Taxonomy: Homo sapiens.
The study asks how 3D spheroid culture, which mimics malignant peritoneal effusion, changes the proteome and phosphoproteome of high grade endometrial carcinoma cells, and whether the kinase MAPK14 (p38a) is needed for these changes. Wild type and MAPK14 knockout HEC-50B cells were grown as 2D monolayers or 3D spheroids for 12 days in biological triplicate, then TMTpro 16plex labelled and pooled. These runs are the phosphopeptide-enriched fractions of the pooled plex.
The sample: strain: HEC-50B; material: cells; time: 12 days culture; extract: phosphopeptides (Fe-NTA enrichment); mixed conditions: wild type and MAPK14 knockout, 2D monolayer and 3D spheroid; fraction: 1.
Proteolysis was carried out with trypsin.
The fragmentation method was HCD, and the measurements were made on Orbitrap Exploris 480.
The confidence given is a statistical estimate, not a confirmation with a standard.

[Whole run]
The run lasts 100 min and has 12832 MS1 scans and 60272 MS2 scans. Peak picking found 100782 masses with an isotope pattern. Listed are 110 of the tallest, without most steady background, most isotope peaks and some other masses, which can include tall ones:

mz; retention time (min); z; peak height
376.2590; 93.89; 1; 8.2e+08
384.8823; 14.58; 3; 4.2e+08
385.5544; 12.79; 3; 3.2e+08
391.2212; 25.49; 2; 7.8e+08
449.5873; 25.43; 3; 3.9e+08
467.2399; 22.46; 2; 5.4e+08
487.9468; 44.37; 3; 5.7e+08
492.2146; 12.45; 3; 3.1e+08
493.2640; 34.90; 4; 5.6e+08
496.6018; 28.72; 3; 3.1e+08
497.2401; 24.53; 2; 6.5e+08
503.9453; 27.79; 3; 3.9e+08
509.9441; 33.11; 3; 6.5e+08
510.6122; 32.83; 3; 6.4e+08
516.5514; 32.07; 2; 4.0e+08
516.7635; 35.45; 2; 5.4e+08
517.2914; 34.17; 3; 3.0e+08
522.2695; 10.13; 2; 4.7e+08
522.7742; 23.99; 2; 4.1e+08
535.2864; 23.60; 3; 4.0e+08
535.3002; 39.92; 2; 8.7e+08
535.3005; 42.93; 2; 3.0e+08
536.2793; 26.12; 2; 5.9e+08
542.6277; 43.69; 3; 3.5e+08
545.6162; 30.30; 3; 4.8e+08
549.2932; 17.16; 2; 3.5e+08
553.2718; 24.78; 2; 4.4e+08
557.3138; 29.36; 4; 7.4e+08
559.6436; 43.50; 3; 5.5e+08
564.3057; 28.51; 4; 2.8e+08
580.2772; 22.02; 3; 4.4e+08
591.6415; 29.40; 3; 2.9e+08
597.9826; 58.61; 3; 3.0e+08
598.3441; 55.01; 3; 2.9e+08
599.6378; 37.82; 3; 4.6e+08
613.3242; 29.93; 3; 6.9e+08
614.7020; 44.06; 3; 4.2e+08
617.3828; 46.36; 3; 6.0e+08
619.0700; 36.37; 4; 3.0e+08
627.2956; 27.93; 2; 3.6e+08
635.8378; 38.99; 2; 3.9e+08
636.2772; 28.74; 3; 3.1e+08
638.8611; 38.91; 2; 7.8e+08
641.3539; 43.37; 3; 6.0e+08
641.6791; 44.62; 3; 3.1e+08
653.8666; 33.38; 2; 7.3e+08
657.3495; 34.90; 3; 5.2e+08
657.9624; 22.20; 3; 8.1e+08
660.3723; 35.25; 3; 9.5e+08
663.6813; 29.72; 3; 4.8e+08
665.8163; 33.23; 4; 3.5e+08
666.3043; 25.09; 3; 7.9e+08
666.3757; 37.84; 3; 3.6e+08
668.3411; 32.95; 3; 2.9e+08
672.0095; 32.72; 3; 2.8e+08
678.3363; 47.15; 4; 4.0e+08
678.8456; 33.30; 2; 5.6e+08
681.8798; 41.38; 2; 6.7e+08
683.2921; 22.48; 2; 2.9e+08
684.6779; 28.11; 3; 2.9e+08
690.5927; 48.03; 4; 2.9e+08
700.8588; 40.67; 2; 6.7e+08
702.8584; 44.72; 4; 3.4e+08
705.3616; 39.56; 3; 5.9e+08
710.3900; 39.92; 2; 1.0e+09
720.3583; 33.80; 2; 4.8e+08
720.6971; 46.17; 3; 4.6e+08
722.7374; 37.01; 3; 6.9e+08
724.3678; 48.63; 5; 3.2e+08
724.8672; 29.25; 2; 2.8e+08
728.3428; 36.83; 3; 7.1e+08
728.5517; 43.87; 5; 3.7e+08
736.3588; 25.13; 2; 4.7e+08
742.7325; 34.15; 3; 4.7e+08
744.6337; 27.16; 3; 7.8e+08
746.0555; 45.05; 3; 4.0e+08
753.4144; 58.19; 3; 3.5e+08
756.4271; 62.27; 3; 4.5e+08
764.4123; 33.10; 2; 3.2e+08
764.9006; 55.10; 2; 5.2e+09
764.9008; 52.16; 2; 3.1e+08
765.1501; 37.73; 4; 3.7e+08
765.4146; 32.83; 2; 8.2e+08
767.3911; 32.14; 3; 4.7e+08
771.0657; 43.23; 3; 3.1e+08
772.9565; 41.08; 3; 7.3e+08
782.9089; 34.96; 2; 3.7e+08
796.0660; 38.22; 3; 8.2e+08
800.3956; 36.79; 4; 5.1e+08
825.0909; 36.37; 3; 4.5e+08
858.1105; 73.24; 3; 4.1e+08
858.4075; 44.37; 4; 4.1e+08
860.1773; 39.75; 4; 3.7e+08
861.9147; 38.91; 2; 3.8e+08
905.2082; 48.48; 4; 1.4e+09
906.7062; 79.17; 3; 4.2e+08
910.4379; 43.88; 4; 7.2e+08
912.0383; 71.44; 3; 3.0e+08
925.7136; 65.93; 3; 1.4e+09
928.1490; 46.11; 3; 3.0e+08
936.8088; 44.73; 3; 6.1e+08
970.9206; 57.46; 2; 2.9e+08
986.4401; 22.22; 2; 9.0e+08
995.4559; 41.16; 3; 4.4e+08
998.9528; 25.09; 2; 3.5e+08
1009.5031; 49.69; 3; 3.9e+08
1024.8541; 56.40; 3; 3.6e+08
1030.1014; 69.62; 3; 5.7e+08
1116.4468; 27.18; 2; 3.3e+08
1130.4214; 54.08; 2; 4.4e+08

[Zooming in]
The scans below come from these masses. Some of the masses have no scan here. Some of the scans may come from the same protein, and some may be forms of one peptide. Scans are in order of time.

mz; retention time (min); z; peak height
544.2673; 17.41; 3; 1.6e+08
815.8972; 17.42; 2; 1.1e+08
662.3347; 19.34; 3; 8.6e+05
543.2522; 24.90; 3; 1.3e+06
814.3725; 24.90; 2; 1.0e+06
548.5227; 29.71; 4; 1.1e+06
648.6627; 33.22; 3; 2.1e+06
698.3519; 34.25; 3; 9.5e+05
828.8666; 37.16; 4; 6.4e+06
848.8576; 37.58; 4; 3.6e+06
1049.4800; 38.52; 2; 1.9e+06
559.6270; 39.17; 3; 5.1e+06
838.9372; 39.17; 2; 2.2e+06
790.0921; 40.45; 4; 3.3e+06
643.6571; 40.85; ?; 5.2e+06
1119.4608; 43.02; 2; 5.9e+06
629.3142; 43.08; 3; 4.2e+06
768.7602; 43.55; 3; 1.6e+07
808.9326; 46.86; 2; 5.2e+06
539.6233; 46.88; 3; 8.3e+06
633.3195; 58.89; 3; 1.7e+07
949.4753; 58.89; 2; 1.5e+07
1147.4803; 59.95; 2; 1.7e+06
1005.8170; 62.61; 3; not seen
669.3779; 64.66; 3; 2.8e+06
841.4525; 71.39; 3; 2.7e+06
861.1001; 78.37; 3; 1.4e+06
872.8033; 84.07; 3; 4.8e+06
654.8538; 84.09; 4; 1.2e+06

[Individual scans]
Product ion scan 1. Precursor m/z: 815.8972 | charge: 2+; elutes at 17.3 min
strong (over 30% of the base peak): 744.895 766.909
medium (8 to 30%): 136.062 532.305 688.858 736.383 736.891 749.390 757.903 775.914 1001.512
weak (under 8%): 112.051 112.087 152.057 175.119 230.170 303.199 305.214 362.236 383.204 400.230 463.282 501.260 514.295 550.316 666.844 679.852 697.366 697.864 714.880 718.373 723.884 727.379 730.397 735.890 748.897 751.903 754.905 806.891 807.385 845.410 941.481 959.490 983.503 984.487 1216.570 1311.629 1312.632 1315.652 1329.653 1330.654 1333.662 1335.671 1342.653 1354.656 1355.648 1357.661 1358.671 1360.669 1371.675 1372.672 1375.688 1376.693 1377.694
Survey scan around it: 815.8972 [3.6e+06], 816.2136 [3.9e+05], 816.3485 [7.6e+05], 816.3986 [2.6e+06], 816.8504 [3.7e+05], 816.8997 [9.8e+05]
Candidate sequences:
  (+304.21)-GTS(+79.97)PSSSSRPQR - very high
Source protein: Nuclear pore complex protein Nup93 (NUP93, Q8N1F7)
Identified fragments: y1 at 175.12, y3 at 400.23, y6 at 730.40, y9 at 1001.51, y9^2 at 501.26, b1 at 362.24, b2 at 463.28, y3-NH3 at 383.20, y9-H2O at 983.50, y9-NH3 at 984.49, b3-H3PO4 at 532.31, b11-H3PO4^2 at 679.85, prec-H3PO4^2 at 766.91, prec-H2O^2 at 806.89, prec-NH3^2 at 807.39, imm. R-NH3 at 112.09, cleaved tag at 305.21

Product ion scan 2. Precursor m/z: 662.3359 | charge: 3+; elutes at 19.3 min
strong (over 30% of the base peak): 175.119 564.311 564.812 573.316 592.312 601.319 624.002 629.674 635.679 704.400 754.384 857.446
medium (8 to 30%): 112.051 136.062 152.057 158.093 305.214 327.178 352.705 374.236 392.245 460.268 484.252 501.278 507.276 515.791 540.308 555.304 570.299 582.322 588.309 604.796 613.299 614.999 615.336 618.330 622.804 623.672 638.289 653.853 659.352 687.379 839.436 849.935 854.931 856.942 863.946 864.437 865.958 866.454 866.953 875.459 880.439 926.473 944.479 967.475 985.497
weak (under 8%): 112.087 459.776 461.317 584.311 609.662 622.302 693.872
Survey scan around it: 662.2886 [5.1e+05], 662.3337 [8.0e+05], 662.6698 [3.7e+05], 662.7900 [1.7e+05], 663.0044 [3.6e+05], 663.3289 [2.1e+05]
Candidate sequences:
  (+304.21)-RQDTRS(+79.97)PTSAPTQR - moderate
  (+304.21)-RQDT(+79.97)RSPTSAPTQR - very low
Source protein: Tensin-2 (TNS2, Q63HR2)
Identified fragments under the best match: y1 at 175.12, y4 at 501.28, y6 at 659.35, y8 at 857.45, b1 at 461.32, b3 at 704.40, b3^2 at 352.71, b7^2 at 613.30, y1-NH3 at 158.09, y4-NH3 at 484.25, y8-H2O at 839.44, y9-H3PO4 at 926.47, y11-H3PO4^2 at 592.31, b3-NH3 at 687.38, b6-H3PO4^2 at 515.79, b7-H3PO4^2 at 564.31, b7-NH3^2 at 604.80, b10-H3PO4^2 at 693.87, prec-H3PO4^3 at 629.67, imm. R-NH3 at 112.09, cleaved tag at 305.21, b7-H3PO4^2 13C at 564.81

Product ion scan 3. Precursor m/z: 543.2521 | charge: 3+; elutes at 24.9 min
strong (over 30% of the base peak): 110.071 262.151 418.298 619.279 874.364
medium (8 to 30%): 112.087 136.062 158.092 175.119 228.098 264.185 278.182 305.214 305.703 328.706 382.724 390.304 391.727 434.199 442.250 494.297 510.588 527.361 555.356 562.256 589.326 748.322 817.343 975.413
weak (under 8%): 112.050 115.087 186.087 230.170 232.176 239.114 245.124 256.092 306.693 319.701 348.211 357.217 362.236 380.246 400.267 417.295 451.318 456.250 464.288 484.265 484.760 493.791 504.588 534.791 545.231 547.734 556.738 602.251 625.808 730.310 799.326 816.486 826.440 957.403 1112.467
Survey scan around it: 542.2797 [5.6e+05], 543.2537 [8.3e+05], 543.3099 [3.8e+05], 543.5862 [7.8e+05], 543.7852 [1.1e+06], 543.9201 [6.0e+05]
Candidate sequences:
  (+304.21)-LHTGS(+79.97)EGQGDSR - very high
Source protein: Rap1 GTPase-activating protein 2 (RAP1GAP2, Q684P5)
Identified fragments: y1 at 175.12, y2 at 262.15, y4 at 434.20, y5 at 562.26, y6 at 619.28, y7 at 748.32, b1 at 418.30, b2 at 555.36, b2^2 at 278.18, b3^2 at 328.71, b4^2 at 357.22, y1-NH3 at 158.09, y2-NH3 at 245.12, y5-NH3 at 545.23, y6-NH3 at 602.25, y7-H2O at 730.31, y8-H3PO4 at 817.34, y9-H3PO4 at 874.36, y10-H3PO4 at 975.41, y11-H3PO4 at 1112.47, y11-H3PO4^2 at 556.74, b3-H2O^2 at 319.70, b4-H2O^2 at 348.21, b5-H3PO4^2 at 391.73, b6-H3PO4^2 at 456.25, b7-H3PO4^2 at 484.76, a1 at 390.30, a2 at 527.36, prec-H3PO4^3 at 510.59, GQ internal at 186.09, HT internal at 239.11, imm. H at 110.07, imm. R-NH3 at 112.09, cleaved tag at 305.21

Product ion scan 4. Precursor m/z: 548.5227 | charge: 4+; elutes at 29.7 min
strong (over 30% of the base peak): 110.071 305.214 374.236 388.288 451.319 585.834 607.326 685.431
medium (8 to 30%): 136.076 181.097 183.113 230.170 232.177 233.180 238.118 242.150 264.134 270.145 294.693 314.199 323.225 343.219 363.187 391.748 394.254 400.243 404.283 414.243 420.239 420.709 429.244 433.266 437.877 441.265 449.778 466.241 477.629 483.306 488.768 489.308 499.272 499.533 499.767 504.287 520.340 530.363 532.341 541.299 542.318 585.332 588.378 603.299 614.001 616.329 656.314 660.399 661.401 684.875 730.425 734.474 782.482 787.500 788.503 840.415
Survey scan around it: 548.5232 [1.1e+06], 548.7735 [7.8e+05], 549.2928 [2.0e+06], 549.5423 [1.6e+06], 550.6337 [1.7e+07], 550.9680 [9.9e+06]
Candidate sequences:
  (+304.21)-S(+79.97)PRPDHPGT(+79.97)PPHK(+304.21) - very high
Source protein: Wee1-like protein kinase (WEE1, P30291)
Identified fragments: y1 at 451.32, y2 at 588.38, y2^2 at 294.69, y3 at 685.43, y3^2 at 343.22, y4 at 782.48, y4^2 at 391.75, b3^2 at 363.19, y5-H3PO4^2 at 433.27, y10-H3PO4^2 at 684.88, b3-H3PO4^2 at 314.20, b5-H3PO4^2 at 420.24, b6-H3PO4^2 at 488.77, b9-H3PO4^2 at 656.31, PRPD internal at 466.24, PRPDH internal at 603.30, imm. H at 110.07, cleaved tag at 305.21

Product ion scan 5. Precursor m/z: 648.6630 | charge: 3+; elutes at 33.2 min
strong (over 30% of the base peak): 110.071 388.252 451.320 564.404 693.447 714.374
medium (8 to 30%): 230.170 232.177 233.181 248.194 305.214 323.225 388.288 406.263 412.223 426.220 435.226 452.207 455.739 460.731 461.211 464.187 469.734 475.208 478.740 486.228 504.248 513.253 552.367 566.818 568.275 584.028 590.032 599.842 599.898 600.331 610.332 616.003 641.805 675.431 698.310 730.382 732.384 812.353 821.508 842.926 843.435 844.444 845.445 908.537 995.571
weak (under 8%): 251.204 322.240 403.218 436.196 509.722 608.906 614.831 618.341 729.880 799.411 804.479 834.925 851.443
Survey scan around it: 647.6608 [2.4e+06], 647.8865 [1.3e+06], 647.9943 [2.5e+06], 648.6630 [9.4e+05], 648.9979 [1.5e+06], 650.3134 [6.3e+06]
Candidate sequences:
  (+304.21)-T(+79.97)PDGGHSSQEIK(+304.21) - very high
Source protein: Rap1 GTPase-activating protein 2 (RAP1GAP2, Q684P5)
Identified fragments: y1 at 451.32, y2 at 564.40, y3 at 693.45, y4 at 821.51, y5 at 908.54, y6 at 995.57, y7^2 at 566.82, y11^2 at 729.88, b1 at 486.23, b3 at 698.31, b5 at 812.35, b6^2 at 475.21, y3-H2O at 675.43, y4-NH3 at 804.48, y9-H2O^2 at 614.83, b3-H3PO4 at 600.33, b5-H3PO4 at 714.37, b6-H3PO4^2 at 426.22, b7-H3PO4^2 at 469.73, b7-H2O^2 at 509.72, b8-H3PO4^2 at 513.25, b10-H3PO4^2 at 641.81, prec-H3PO4^3 at 616.00, PDGGH internal at 464.19, imm. H at 110.07, cleaved tag at 305.21, y11^2 13C at 730.38

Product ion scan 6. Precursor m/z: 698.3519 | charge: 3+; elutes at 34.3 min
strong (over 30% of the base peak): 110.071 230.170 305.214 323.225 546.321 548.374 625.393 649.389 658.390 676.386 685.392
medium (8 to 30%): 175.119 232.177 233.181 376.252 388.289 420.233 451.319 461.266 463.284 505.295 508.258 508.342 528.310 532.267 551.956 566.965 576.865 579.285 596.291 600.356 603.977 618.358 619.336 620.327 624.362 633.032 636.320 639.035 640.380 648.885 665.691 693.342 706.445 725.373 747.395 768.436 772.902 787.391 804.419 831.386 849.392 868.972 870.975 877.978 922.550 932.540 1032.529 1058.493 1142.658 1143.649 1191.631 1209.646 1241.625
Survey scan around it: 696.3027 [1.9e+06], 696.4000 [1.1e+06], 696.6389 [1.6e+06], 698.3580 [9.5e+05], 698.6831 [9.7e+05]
Candidate sequences:
  (+304.21)-GTT(+79.97)PPRS(+79.97)PEASPK(+304.21) - very high
Source protein: Junctophilin-1 (JPH1, Q9HDC5)
Identified fragments: y1 at 451.32, y2 at 548.37, y4 at 706.45, y6 at 932.54, y10^2 at 725.37, b2 at 463.28, y10-H3PO4^2 at 676.39, b3-H3PO4 at 546.32, b7-H3PO4^2 at 532.27, prec-H3PO4^3 at 665.69, cleaved tag at 305.21

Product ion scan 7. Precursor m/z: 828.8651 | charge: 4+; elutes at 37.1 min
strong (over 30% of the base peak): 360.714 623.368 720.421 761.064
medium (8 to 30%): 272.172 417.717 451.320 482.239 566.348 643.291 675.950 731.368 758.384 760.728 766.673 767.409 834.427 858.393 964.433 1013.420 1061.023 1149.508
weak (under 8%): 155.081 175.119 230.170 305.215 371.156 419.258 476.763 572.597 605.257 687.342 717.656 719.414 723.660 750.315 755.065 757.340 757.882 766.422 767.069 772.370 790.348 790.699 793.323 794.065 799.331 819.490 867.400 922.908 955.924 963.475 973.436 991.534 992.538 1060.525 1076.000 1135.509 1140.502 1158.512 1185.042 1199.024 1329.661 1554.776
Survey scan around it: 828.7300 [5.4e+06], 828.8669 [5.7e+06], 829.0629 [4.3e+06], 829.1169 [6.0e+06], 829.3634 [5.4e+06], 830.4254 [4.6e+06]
Candidate sequences:
  (+304.21)-REEDEPEERS(+79.97)GDET(+79.97)PGSEVPGDK(+304.21) - low
  (+304.21)-REEDEPEERS(+79.97)GDETPGS(+79.97)EVPGDK(+304.21) - very low
Source protein: Heterogeneous nuclear ribonucleoprotein U-like protein 2 (HNRNPUL2, Q1KMD3)
Identified fragments under the best match: y1 at 451.32, y2 at 566.35, y3 at 623.37, y4 at 720.42, y4^2 at 360.71, y5 at 819.49, b4 at 834.43, b4^2 at 417.72, b5 at 963.48, b5^2 at 482.24, b6 at 1060.53, b12^3 at 605.26, b10-H3PO4^2 at 772.37, b12-H3PO4^2 at 858.39, b13-H3PO4^2 at 922.91, b14-H3PO4^2 at 1013.42, PG internal at 155.08, PGSE internal at 371.16, cleaved tag at 305.22

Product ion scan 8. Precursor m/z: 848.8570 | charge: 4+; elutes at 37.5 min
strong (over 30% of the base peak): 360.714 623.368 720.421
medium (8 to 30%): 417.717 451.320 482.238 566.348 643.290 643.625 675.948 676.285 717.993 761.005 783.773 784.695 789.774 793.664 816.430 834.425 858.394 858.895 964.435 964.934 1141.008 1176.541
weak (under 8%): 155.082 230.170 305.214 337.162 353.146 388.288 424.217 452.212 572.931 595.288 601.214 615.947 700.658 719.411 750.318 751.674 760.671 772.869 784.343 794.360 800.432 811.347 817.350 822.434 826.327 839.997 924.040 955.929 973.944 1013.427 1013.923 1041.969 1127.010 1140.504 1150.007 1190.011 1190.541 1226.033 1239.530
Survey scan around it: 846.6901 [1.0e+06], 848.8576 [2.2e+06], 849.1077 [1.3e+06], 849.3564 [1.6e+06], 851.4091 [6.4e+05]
Candidate sequences:
  (+304.21)-REEDEPEERS(+79.97)GDET(+79.97)PGS(+79.97)EVPGDK(+304.21) - moderate
Source protein: Heterogeneous nuclear ribonucleoprotein U-like protein 2 (HNRNPUL2, Q1KMD3), if the peptide is right
Identified fragments: y1 at 451.32, y2 at 566.35, y3 at 623.37, y4 at 720.42, y4^2 at 360.71, b4 at 834.43, b4^2 at 417.72, b5^2 at 482.24, b7^2 at 595.29, b12-H3PO4^2 at 858.39, b14-H3PO4^2 at 1013.43, PG internal at 155.08, cleaved tag at 305.21, b12-H3PO4^2 13C at 858.90, b14-H3PO4^2 13C at 1013.92

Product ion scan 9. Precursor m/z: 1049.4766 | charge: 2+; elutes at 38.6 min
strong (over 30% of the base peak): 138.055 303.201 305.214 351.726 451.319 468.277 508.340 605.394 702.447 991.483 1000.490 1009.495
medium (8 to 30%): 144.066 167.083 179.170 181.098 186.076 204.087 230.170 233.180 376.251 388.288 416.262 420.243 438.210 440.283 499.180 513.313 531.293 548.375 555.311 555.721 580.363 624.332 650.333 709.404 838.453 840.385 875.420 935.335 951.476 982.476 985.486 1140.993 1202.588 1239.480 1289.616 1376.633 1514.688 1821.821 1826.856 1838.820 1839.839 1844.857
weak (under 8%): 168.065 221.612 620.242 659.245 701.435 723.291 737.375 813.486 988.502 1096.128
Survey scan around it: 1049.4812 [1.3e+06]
Candidate sequences:
  (+304.21)-YSS(+79.97)SSGGSYEEEK(+304.21) - moderate
  (+304.21)-YSSS(+79.97)SGGSYEEEK(+304.21) - very low
Source protein: Protein furry homolog-like (FRYL, O94915)
Identified fragments under the best match: y1 at 451.32, y2 at 580.36, y3 at 709.40, y4 at 838.45, y8 at 1202.59, y9 at 1289.62, b1 at 468.28, b2 at 555.31, b3-H3PO4 at 624.33, a1 at 440.28, prec-H3PO4^2 at 1000.49, cleaved tag at 305.21

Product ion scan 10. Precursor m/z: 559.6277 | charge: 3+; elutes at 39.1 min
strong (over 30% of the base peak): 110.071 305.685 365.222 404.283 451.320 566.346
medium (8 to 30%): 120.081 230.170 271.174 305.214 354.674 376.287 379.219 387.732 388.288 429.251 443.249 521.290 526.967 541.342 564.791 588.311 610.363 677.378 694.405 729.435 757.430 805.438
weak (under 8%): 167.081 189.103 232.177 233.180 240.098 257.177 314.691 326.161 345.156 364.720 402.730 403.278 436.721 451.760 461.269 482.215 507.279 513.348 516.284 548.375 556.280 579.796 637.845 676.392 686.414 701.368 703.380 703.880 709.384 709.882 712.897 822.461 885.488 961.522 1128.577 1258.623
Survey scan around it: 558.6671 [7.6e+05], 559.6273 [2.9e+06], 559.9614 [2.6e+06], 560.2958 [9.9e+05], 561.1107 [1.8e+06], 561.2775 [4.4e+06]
Candidate sequences:
  (+304.21)-VHS(+79.97)FQQDK(+304.21) - very high
Source protein: Treslin (TICRR, Q7Z2Z1)
Identified fragments: y1 at 451.32, y2 at 566.35, y3 at 694.41, y4 at 822.46, b1 at 404.28, b2 at 541.34, b2^2 at 271.17, b3^2 at 354.67, y3-H2O at 676.39, y3-NH3 at 677.38, y4-NH3 at 805.44, y4-H2O^2 at 402.73, y7-H3PO4^2 at 588.31, b3-H3PO4 at 610.36, b3-H3PO4^2 at 305.69, b4-H3PO4 at 757.43, b4-H3PO4^2 at 379.22, b5-H3PO4 at 885.49, b5-H3PO4^2 at 443.25, b6-H3PO4^2 at 507.28, b7-H3PO4 at 1128.58, b7-H3PO4^2 at 564.79, a1 at 376.29, a2 at 513.35, prec-H3PO4^3 at 526.97, imm. H at 110.07, imm. F at 120.08, cleaved tag at 305.21

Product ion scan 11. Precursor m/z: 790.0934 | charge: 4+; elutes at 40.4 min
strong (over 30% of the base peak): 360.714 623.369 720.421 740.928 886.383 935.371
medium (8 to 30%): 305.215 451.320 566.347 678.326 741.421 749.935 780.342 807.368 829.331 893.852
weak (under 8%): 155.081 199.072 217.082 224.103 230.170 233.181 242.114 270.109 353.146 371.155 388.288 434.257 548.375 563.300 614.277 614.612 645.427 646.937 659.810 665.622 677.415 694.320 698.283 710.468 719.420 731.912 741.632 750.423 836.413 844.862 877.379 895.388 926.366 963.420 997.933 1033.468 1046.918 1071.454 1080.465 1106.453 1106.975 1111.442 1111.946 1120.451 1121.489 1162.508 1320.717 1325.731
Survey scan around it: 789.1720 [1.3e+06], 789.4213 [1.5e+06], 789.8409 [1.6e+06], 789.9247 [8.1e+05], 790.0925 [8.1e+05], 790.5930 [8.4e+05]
Candidate sequences:
  (+304.21)-EEDEPEERS(+79.97)GDET(+79.97)PGSEVPGDK(+304.21) at M+1 - moderate
  (+304.21)-EEDEPEERS(+79.97)GDETPGS(+79.97)EVPGDK(+304.21) at M+1 - very low
Source protein: Heterogeneous nuclear ribonucleoprotein U-like protein 2 (HNRNPUL2, Q1KMD3)
Identified fragments under the best match: y1 at 451.32, y2 at 566.35, y3 at 623.37, y4 at 720.42, y4^2 at 360.71, y15^2 at 997.93, y15^3 at 665.62, b1 at 434.26, b2 at 563.30, b3 at 678.33, b4 at 807.37, b6 at 1033.47, b7 at 1162.51, b8^2 at 659.81, b11^2 at 829.33, b12^2 at 893.85, b9-H3PO4^2 at 694.32, b11-H3PO4^2 at 780.34, b12-H3PO4^2 at 844.86, b13-H3PO4^2 at 935.37, b17-H3PO4^2 at 1120.45, PG internal at 155.08, SE-H2O internal at 199.07, SE internal at 217.08, PGS-H2O internal at 224.10, PGS internal at 242.11, PGD internal at 270.11, PGSE internal at 371.16, cleaved tag at 305.22

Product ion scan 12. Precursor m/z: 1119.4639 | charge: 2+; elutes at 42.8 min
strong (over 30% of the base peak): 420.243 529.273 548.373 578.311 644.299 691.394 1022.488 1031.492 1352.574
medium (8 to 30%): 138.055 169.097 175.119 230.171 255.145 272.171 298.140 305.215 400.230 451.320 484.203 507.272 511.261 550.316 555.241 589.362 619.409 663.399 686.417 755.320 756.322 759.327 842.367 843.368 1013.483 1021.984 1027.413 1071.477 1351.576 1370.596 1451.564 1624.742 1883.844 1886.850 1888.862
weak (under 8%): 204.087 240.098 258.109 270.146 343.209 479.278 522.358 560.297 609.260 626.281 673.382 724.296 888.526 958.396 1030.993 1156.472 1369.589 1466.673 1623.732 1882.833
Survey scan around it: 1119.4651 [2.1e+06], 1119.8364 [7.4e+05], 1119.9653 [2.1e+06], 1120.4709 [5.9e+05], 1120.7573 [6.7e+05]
Candidate sequences:
  (+304.21)-DSAIPVES(+79.97)DT(+79.97)DDEGAPR - very high
Source protein: 60S ribosomal export protein NMD3 (NMD3, Q96D46)
Identified fragments: y1 at 175.12, y2 at 272.17, y3 at 343.21, y4 at 400.23, y5 at 529.27, y6 at 644.30, y7 at 759.33, b1 at 420.24, b2 at 507.27, b3 at 578.31, b4 at 691.39, y2-NH3 at 255.15, y5-H2O at 511.26, y8-H3PO4 at 842.37, b3-H2O at 560.30, b4-H2O at 673.38, a2 at 479.28, a3 at 550.32, a4 at 663.40, AP internal at 169.10, EGA-H2O internal at 240.10, EGA internal at 258.11, cleaved tag at 305.22

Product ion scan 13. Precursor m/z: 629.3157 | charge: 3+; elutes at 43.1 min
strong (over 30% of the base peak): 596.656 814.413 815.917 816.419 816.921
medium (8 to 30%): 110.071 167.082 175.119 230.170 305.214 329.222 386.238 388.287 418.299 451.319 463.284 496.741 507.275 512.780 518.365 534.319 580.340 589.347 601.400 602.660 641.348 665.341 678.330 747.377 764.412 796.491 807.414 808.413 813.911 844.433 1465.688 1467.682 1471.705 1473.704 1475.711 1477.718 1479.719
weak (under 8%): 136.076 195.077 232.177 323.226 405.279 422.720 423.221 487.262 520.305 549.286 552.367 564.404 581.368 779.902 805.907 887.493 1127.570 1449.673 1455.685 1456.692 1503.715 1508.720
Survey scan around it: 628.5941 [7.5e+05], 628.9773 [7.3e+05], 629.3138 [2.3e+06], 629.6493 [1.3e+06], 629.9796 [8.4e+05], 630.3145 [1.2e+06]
Candidate sequences:
  (+304.21)-AGSIS(+79.97)PGSPPYPQSR at M+1 - very low
  (+304.21)-AGSISPGS(+79.97)PPYPQSR at M+1 - very low
Source protein: Tensin-2 (TNS2, Q63HR2), if the peptide is right
Identified fragments under the best match: y1 at 175.12, y4 at 487.26, y6 at 747.38, y7 at 844.43, y7^2 at 422.72, b3 at 520.31, b12-H2O at 1477.72, a2 at 405.28, imm. Y at 136.08, cleaved tag at 305.21, y7^2 13C at 423.22

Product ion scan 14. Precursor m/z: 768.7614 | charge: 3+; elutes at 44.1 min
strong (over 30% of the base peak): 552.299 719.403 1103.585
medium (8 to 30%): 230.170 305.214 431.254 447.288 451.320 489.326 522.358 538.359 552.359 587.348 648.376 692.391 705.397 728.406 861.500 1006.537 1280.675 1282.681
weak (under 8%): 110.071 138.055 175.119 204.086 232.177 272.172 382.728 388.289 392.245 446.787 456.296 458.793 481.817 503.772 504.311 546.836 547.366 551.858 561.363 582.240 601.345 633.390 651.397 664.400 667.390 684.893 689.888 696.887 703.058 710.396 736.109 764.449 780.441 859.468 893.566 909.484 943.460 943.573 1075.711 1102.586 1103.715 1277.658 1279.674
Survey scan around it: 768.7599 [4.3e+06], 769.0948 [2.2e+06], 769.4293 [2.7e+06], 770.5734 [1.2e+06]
Candidate sequences:
  (+304.21)-SK(+304.21)S(+79.97)PLPPEEEAK(+304.21) - very high
Source protein: Heterogeneous nuclear ribonucleoprotein U-like protein 2 (HNRNPUL2, Q1KMD3)
Identified fragments: y1 at 451.32, y2 at 522.36, y3 at 651.40, y4 at 780.44, y5 at 909.48, y6 at 1006.54, y6^2 at 503.77, y7 at 1103.59, y7^2 at 552.30, b1 at 392.25, b5^2 at 601.35, y3-H2O at 633.39, b3-H3PO4 at 893.57, b3-H3PO4^2 at 447.29, b5-H3PO4 at 1103.72, b5-H3PO4^2 at 552.36, b7-NH3^2 at 689.89, PPEEE internal at 582.24, cleaved tag at 305.21

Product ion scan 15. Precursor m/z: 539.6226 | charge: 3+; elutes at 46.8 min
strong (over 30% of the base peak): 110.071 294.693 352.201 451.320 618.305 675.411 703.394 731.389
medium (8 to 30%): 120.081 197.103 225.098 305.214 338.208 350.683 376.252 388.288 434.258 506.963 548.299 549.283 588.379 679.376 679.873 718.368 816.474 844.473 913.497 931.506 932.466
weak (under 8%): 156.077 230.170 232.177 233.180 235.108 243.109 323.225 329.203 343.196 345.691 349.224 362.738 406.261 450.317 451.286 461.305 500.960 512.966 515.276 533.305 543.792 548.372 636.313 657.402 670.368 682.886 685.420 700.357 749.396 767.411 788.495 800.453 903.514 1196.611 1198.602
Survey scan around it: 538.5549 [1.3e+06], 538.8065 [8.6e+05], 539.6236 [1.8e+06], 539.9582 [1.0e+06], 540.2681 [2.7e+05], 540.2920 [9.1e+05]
Candidate sequences:
  (+304.21)-EDS(+79.97)LLSHK(+304.21) - very high
Source protein: Band 4.1-like protein 5 (EPB41L5, Q9HCM4)
Identified fragments: y1 at 451.32, y2 at 588.38, y2^2 at 294.69, y3 at 675.41, y3^2 at 338.21, y4 at 788.50, b1 at 434.26, b2 at 549.28, y3-H2O at 657.40, y3-H2O^2 at 329.20, b3-H3PO4 at 618.31, b4-H3PO4 at 731.39, b5-H3PO4 at 844.47, b6-H3PO4 at 931.51, a1 at 406.26, prec-H3PO4^3 at 506.96, SH-CO internal at 197.10, SH internal at 225.10, imm. H at 110.07, cleaved tag at 305.21

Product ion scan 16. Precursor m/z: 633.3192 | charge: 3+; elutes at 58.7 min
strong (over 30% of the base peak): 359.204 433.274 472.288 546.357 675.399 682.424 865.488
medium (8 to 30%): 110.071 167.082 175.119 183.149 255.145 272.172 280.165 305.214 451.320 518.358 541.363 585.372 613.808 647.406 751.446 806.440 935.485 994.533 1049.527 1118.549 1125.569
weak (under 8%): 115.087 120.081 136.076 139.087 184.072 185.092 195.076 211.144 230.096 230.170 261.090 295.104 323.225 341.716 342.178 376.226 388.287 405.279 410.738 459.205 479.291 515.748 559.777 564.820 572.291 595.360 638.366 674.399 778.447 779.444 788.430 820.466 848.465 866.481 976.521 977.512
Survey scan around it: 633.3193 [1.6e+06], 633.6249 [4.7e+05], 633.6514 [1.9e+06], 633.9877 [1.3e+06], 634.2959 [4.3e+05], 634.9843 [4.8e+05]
Candidate sequences:
  (+304.21)-QLEMENS(+79.97)PLLSPR - very high
Source protein: Band 4.1-like protein 5 (EPB41L5, Q9HCM4)
Identified fragments: y1 at 175.12, y2 at 272.17, y3 at 359.20, y4 at 472.29, y5 at 585.37, y6 at 682.42, y6^2 at 341.72, b1 at 433.27, b2 at 546.36, b3 at 675.40, b4 at 806.44, b5 at 935.49, b6 at 1049.53, y2-NH3 at 255.15, y3-NH3 at 342.18, y7-H3PO4 at 751.45, y7-H3PO4^2 at 376.23, y8-H3PO4 at 865.49, y9-H3PO4 at 994.53, y10-H3PO4 at 1125.57, b4-H2O at 788.43, b7-H3PO4 at 1118.55, a1 at 405.28, a2 at 518.36, a3 at 647.41, a4 at 778.45, SP-H2O internal at 167.08, PL-CO internal at 183.15, SP internal at 185.09, PL internal at 211.14, EM internal at 261.09, cleaved tag at 305.21

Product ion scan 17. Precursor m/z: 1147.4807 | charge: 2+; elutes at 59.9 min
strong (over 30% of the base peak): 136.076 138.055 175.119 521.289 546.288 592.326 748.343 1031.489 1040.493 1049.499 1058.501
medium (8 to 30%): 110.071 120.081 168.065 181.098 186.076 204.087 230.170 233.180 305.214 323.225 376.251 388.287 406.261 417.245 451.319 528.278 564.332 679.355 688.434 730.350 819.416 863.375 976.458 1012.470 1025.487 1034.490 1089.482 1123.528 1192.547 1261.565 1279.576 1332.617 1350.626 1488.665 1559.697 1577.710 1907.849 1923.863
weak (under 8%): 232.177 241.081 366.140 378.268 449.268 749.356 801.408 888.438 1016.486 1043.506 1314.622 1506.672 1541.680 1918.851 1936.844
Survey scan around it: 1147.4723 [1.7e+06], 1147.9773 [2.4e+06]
Candidate sequences:
  (+304.21)-TDASS(+79.97)ASS(+79.97)FLDSDELER - high
Source protein: RNA-binding protein 39 (RBM39, Q14498)
Identified fragments: y1 at 175.12, y3 at 417.25, y4 at 546.29, y6 at 748.34, y7 at 863.38, y8 at 976.46, y9 at 1123.53, b1 at 406.26, b2 at 521.29, b3 at 592.33, b4 at 679.36, y4-H2O at 528.28, y10-H3PO4 at 1192.55, y11-H3PO4 at 1279.58, y12-H3PO4 at 1350.63, b6-H3PO4 at 819.42, a1 at 378.27, a3 at 564.33, imm. F at 120.08, cleaved tag at 305.21

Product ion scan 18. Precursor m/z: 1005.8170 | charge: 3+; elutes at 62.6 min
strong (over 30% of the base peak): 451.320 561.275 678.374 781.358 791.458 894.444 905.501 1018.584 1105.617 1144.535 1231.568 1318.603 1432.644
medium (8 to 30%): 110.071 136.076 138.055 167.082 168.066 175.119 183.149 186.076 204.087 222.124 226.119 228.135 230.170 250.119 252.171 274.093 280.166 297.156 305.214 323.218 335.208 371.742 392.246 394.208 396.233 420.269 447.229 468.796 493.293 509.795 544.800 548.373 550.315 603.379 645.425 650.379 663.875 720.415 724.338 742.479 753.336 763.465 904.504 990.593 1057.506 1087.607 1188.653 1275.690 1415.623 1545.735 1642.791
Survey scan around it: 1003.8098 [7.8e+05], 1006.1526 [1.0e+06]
Candidate sequences:
  (+304.21)-STGQLNLSTS(+79.97)PINSSSYLGYNSNAR - high
  (+304.21)-STGQLNLST(+79.97)SPINSSSYLGYNSNAR - very low
Source protein: Protein furry homolog-like (FRYL, O94915)
Identified fragments under the best match: y1 at 175.12, y4 at 447.23, y5 at 561.28, y6 at 724.34, y7 at 781.36, y8 at 894.44, y9 at 1057.51, y10 at 1144.54, y11 at 1231.57, y12 at 1318.60, y13 at 1432.64, y14 at 1545.74, y15 at 1642.79, b1 at 392.25, b2 at 493.29, b3 at 550.32, b4 at 678.37, b5 at 791.46, b6 at 905.50, b7 at 1018.58, b8 at 1105.62, y13-NH3 at 1415.62, b8-H2O at 1087.61, b9-H2O at 1188.65, b10-H3PO4 at 1275.69, a4 at 650.38, a5 at 763.47, a7 at 990.59, LN internal at 228.14, imm. Y at 136.08, cleaved tag at 305.21

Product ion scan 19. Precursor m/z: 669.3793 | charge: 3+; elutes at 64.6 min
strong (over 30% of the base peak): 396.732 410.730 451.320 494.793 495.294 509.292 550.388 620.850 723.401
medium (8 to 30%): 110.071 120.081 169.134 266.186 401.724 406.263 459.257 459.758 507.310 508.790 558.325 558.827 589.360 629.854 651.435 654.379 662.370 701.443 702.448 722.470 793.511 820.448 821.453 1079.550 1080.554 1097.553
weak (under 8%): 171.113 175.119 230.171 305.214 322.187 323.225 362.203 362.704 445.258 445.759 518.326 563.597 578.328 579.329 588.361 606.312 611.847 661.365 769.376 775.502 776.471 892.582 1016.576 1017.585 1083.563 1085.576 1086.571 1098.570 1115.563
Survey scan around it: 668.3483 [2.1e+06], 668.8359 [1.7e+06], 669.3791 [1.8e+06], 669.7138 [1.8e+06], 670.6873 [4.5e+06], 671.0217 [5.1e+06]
Candidate sequences:
  (+304.21)-TTFS(+79.97)PPVVAATVK(+304.21) - very high
Source protein: Rap1 GTPase-activating protein 2 (RAP1GAP2, Q684P5)
Identified fragments: y1 at 451.32, y2 at 550.39, y3 at 651.44, y4 at 722.47, y5 at 793.51, y6 at 892.58, b1 at 406.26, b2 at 507.31, b3 at 654.38, y5-H2O at 775.50, b4-H3PO4 at 723.40, b5-H3PO4 at 820.45, b7-H3PO4 at 1016.58, imm. F at 120.08, cleaved tag at 305.21, b7-H3PO4 13C at 1017.59

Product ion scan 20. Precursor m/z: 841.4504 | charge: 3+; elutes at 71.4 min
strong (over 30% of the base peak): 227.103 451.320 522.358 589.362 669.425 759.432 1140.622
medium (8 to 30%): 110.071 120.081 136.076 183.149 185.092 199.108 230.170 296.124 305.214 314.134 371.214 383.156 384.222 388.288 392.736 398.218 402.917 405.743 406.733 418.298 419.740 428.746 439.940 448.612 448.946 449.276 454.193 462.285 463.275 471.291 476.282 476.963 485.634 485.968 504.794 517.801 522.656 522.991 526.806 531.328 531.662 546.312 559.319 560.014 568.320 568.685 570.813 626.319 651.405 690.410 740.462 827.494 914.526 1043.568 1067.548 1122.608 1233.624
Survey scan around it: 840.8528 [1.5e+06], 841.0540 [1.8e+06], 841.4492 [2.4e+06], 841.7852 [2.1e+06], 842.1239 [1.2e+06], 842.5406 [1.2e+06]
Candidate sequences:
  (+304.21)-IGNTS(+79.97)PLTTLPESSAFAK(+304.21) - very high
Source protein: Transcription factor Sp9 (SP9, P0CG40)
Identified fragments: y1 at 451.32, y2 at 522.36, y3 at 669.43, y4 at 740.46, y5 at 827.49, y6 at 914.53, y7 at 1043.57, y8 at 1140.62, y8^2 at 570.81, b1 at 418.30, b3 at 589.36, b4 at 690.41, b7 at 1067.55, y8-H2O at 1122.61, b5-H3PO4 at 759.43, PE-CO internal at 199.11, PE internal at 227.10, PES-H2O internal at 296.12, PES internal at 314.13, imm. F at 120.08, cleaved tag at 305.21

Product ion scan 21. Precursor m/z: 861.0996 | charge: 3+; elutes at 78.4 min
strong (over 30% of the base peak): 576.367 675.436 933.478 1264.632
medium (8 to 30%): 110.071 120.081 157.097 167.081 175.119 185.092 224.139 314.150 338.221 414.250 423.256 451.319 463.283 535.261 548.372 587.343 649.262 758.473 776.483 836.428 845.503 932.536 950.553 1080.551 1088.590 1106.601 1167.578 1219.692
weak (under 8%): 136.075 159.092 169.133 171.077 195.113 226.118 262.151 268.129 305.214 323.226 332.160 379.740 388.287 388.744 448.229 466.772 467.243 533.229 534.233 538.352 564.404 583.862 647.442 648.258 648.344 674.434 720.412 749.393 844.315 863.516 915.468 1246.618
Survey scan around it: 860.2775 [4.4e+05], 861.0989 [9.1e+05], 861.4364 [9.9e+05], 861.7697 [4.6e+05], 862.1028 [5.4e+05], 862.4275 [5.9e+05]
Candidate sequences:
  (+304.21)-SALVTSSSS(+79.97)LPSFPSTLSWSR - very low
  (+304.21)-SALVTSS(+79.97)SSLPSFPSTLSWSR - very low
  (+304.21)-SALVTSSS(+79.97)SLPSFPSTLSWSR - very low
  (+304.21)-SALVTS(+79.97)SSSLPSFPSTLSWSR - very low
Source protein: ARF GTPase-activating protein GIT2 (GIT2, Q14161)
Identified fragments under the best match: y1 at 175.12, y2 at 262.15, y3 at 448.23, y4 at 535.26, y5 at 648.34, y6 at 749.39, y7 at 836.43, y8 at 933.48, y8^2 at 467.24, y9 at 1080.55, y10 at 1167.58, y11 at 1264.63, b2 at 463.28, b3 at 576.37, b4 at 675.44, b5 at 776.48, b6 at 863.52, b7 at 950.55, y8-H2O at 915.47, y11-H2O at 1246.62, b5-H2O at 758.47, b6-H2O at 845.50, b7-H2O at 932.54, b9-H3PO4 at 1106.60, b10-H3PO4 at 1219.69, a3 at 548.37, a4 at 647.44, PS-CO internal at 157.10, PS-H2O internal at 167.08, PS internal at 185.09, PSF-H2O internal at 314.15, PSF internal at 332.16, imm. F at 120.08, imm. W at 159.09, cleaved tag at 305.21

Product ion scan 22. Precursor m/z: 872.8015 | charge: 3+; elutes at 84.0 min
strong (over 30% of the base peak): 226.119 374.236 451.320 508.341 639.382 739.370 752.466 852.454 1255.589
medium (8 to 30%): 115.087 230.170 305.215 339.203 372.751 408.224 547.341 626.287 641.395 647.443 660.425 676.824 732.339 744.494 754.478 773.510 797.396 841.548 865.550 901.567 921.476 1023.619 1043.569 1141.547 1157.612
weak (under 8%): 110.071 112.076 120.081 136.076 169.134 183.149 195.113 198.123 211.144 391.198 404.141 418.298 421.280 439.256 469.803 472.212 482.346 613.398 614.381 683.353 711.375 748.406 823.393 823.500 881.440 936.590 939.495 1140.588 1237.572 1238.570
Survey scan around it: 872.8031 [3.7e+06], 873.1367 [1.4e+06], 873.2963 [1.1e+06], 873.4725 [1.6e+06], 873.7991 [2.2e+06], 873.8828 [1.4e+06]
Candidate sequences:
  (+304.21)-S(+79.97)PGLLSSDNPQLSALLMGK(+304.21) - very high
Source protein: Lysine-specific demethylase 6A (KDM6A, O15550)
Identified fragments: y1 at 451.32, y2 at 508.34, y3 at 639.38, y4 at 752.47, y5 at 865.55, y6 at 936.59, y7 at 1023.62, b1 at 472.21, b3 at 626.29, b4 at 739.37, b5 at 852.45, b6 at 939.50, b8 at 1141.55, b9 at 1255.59, b4-H3PO4 at 641.40, b5-H3PO4 at 754.48, b6-H2O at 921.48, b8-H3PO4 at 1043.57, b9-H3PO4 at 1157.61, b9-H2O at 1237.57, b9-NH3 at 1238.57, a4 at 711.38, PQ-CO internal at 198.12, PQ internal at 226.12, PQL internal at 339.20, SSDN internal at 404.14, cleaved tag at 305.22

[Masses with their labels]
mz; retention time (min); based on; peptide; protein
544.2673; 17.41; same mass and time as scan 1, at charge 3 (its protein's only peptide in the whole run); (+304.21)-GTS(+79.97)PSSSSRPQR; NUP93 (rests on one peptide)
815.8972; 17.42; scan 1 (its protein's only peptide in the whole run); (+304.21)-GTS(+79.97)PSSSSRPQR; NUP93 (rests on one peptide)
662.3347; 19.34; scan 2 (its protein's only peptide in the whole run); (+304.21)-RQDTRS(+79.97)PTSAPTQR (site uncertain); TNS2 (rests on one peptide)
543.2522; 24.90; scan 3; (+304.21)-LHTGS(+79.97)EGQGDSR; RAP1GAP2
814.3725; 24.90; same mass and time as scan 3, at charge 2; (+304.21)-LHTGS(+79.97)EGQGDSR; RAP1GAP2
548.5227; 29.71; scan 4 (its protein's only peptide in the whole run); (+304.21)-S(+79.97)PRPDHPGT(+79.97)PPHK(+304.21); WEE1 (rests on one peptide)
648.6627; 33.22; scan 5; (+304.21)-T(+79.97)PDGGHSSQEIK(+304.21); RAP1GAP2
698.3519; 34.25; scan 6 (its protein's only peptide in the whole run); (+304.21)-GTT(+79.97)PPRS(+79.97)PEASPK(+304.21); JPH1 (rests on one peptide)
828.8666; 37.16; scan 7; (+304.21)-REEDEPEERS(+79.97)GDET(+79.97)PGSEVPGDK(+304.21) (site uncertain); HNRNPUL2
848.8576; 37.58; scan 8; (+304.21)-REEDEPEERS(+79.97)GDET(+79.97)PGS(+79.97)EVPGDK(+304.21) (uncertain); HNRNPUL2, if the peptide is right
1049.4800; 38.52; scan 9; (+304.21)-YSS(+79.97)SSGGSYEEEK(+304.21) (site uncertain); FRYL
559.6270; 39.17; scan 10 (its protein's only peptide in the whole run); (+304.21)-VHS(+79.97)FQQDK(+304.21); TICRR (rests on one peptide)
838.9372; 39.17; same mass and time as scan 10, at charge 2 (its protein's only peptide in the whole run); (+304.21)-VHS(+79.97)FQQDK(+304.21); TICRR (rests on one peptide)
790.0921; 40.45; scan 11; (+304.21)-EEDEPEERS(+79.97)GDET(+79.97)PGSEVPGDK(+304.21) at M+1 (site uncertain); HNRNPUL2
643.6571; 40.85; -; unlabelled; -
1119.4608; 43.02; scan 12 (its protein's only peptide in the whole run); (+304.21)-DSAIPVES(+79.97)DT(+79.97)DDEGAPR; NMD3 (rests on one peptide)
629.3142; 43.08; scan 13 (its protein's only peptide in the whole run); (+304.21)-AGSIS(+79.97)PGSPPYPQSR at M+1 (only a guess); TNS2, if the peptide is right (rests on one peptide)
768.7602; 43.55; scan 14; (+304.21)-SK(+304.21)S(+79.97)PLPPEEEAK(+304.21); HNRNPUL2
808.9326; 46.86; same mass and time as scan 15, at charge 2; (+304.21)-EDS(+79.97)LLSHK(+304.21); EPB41L5
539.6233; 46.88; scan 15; (+304.21)-EDS(+79.97)LLSHK(+304.21); EPB41L5
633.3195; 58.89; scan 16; (+304.21)-QLEMENS(+79.97)PLLSPR; EPB41L5
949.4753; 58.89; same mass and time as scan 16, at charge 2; (+304.21)-QLEMENS(+79.97)PLLSPR; EPB41L5
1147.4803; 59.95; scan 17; (+304.21)-TDASS(+79.97)ASS(+79.97)FLDSDELER; RBM39
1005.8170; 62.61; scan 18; (+304.21)-STGQLNLSTS(+79.97)PINSSSYLGYNSNAR (site uncertain); FRYL
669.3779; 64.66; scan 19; (+304.21)-TTFS(+79.97)PPVVAATVK(+304.21); RAP1GAP2
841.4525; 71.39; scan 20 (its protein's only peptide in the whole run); (+304.21)-IGNTS(+79.97)PLTTLPESSAFAK(+304.21); SP9 (rests on one peptide)
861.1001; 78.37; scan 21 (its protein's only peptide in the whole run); (+304.21)-SALVTSSSS(+79.97)LPSFPSTLSWSR (site uncertain); GIT2 (rests on one peptide)
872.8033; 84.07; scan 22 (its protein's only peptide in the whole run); (+304.21)-S(+79.97)PGLLSSDNPQLSALLMGK(+304.21); KDM6A (rests on one peptide)
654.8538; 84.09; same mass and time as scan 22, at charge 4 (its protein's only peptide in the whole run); (+304.21)-S(+79.97)PGLLSSDNPQLSALLMGK(+304.21); KDM6A (rests on one peptide)

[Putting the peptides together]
- Scans 3, 5 and 19: 3 peptides of Rap1 GTPase-activating protein 2 (RAP1GAP2, Q684P5). These scans cover residues 541-553, 570-581 and 593-604 of its 730 residues.
- Scans 7, 11 and 14: 3 peptides of Heterogeneous nuclear ribonucleoprotein U-like protein 2 (HNRNPUL2, Q1KMD3). These scans cover residues 152-174 and 226-237 of its 747 residues. Scan 8 may belong here too.
- Scans 9 and 18: 2 peptides of Protein furry homolog-like (FRYL, O94915). These scans cover residues 1532-1544 and 1914-1938 of its 3013 residues.
- Scans 15 and 16: 2 peptides of Band 4.1-like protein 5 (EPB41L5, Q9HCM4). These scans cover residues 511-523 and 580-587 of its 733 residues.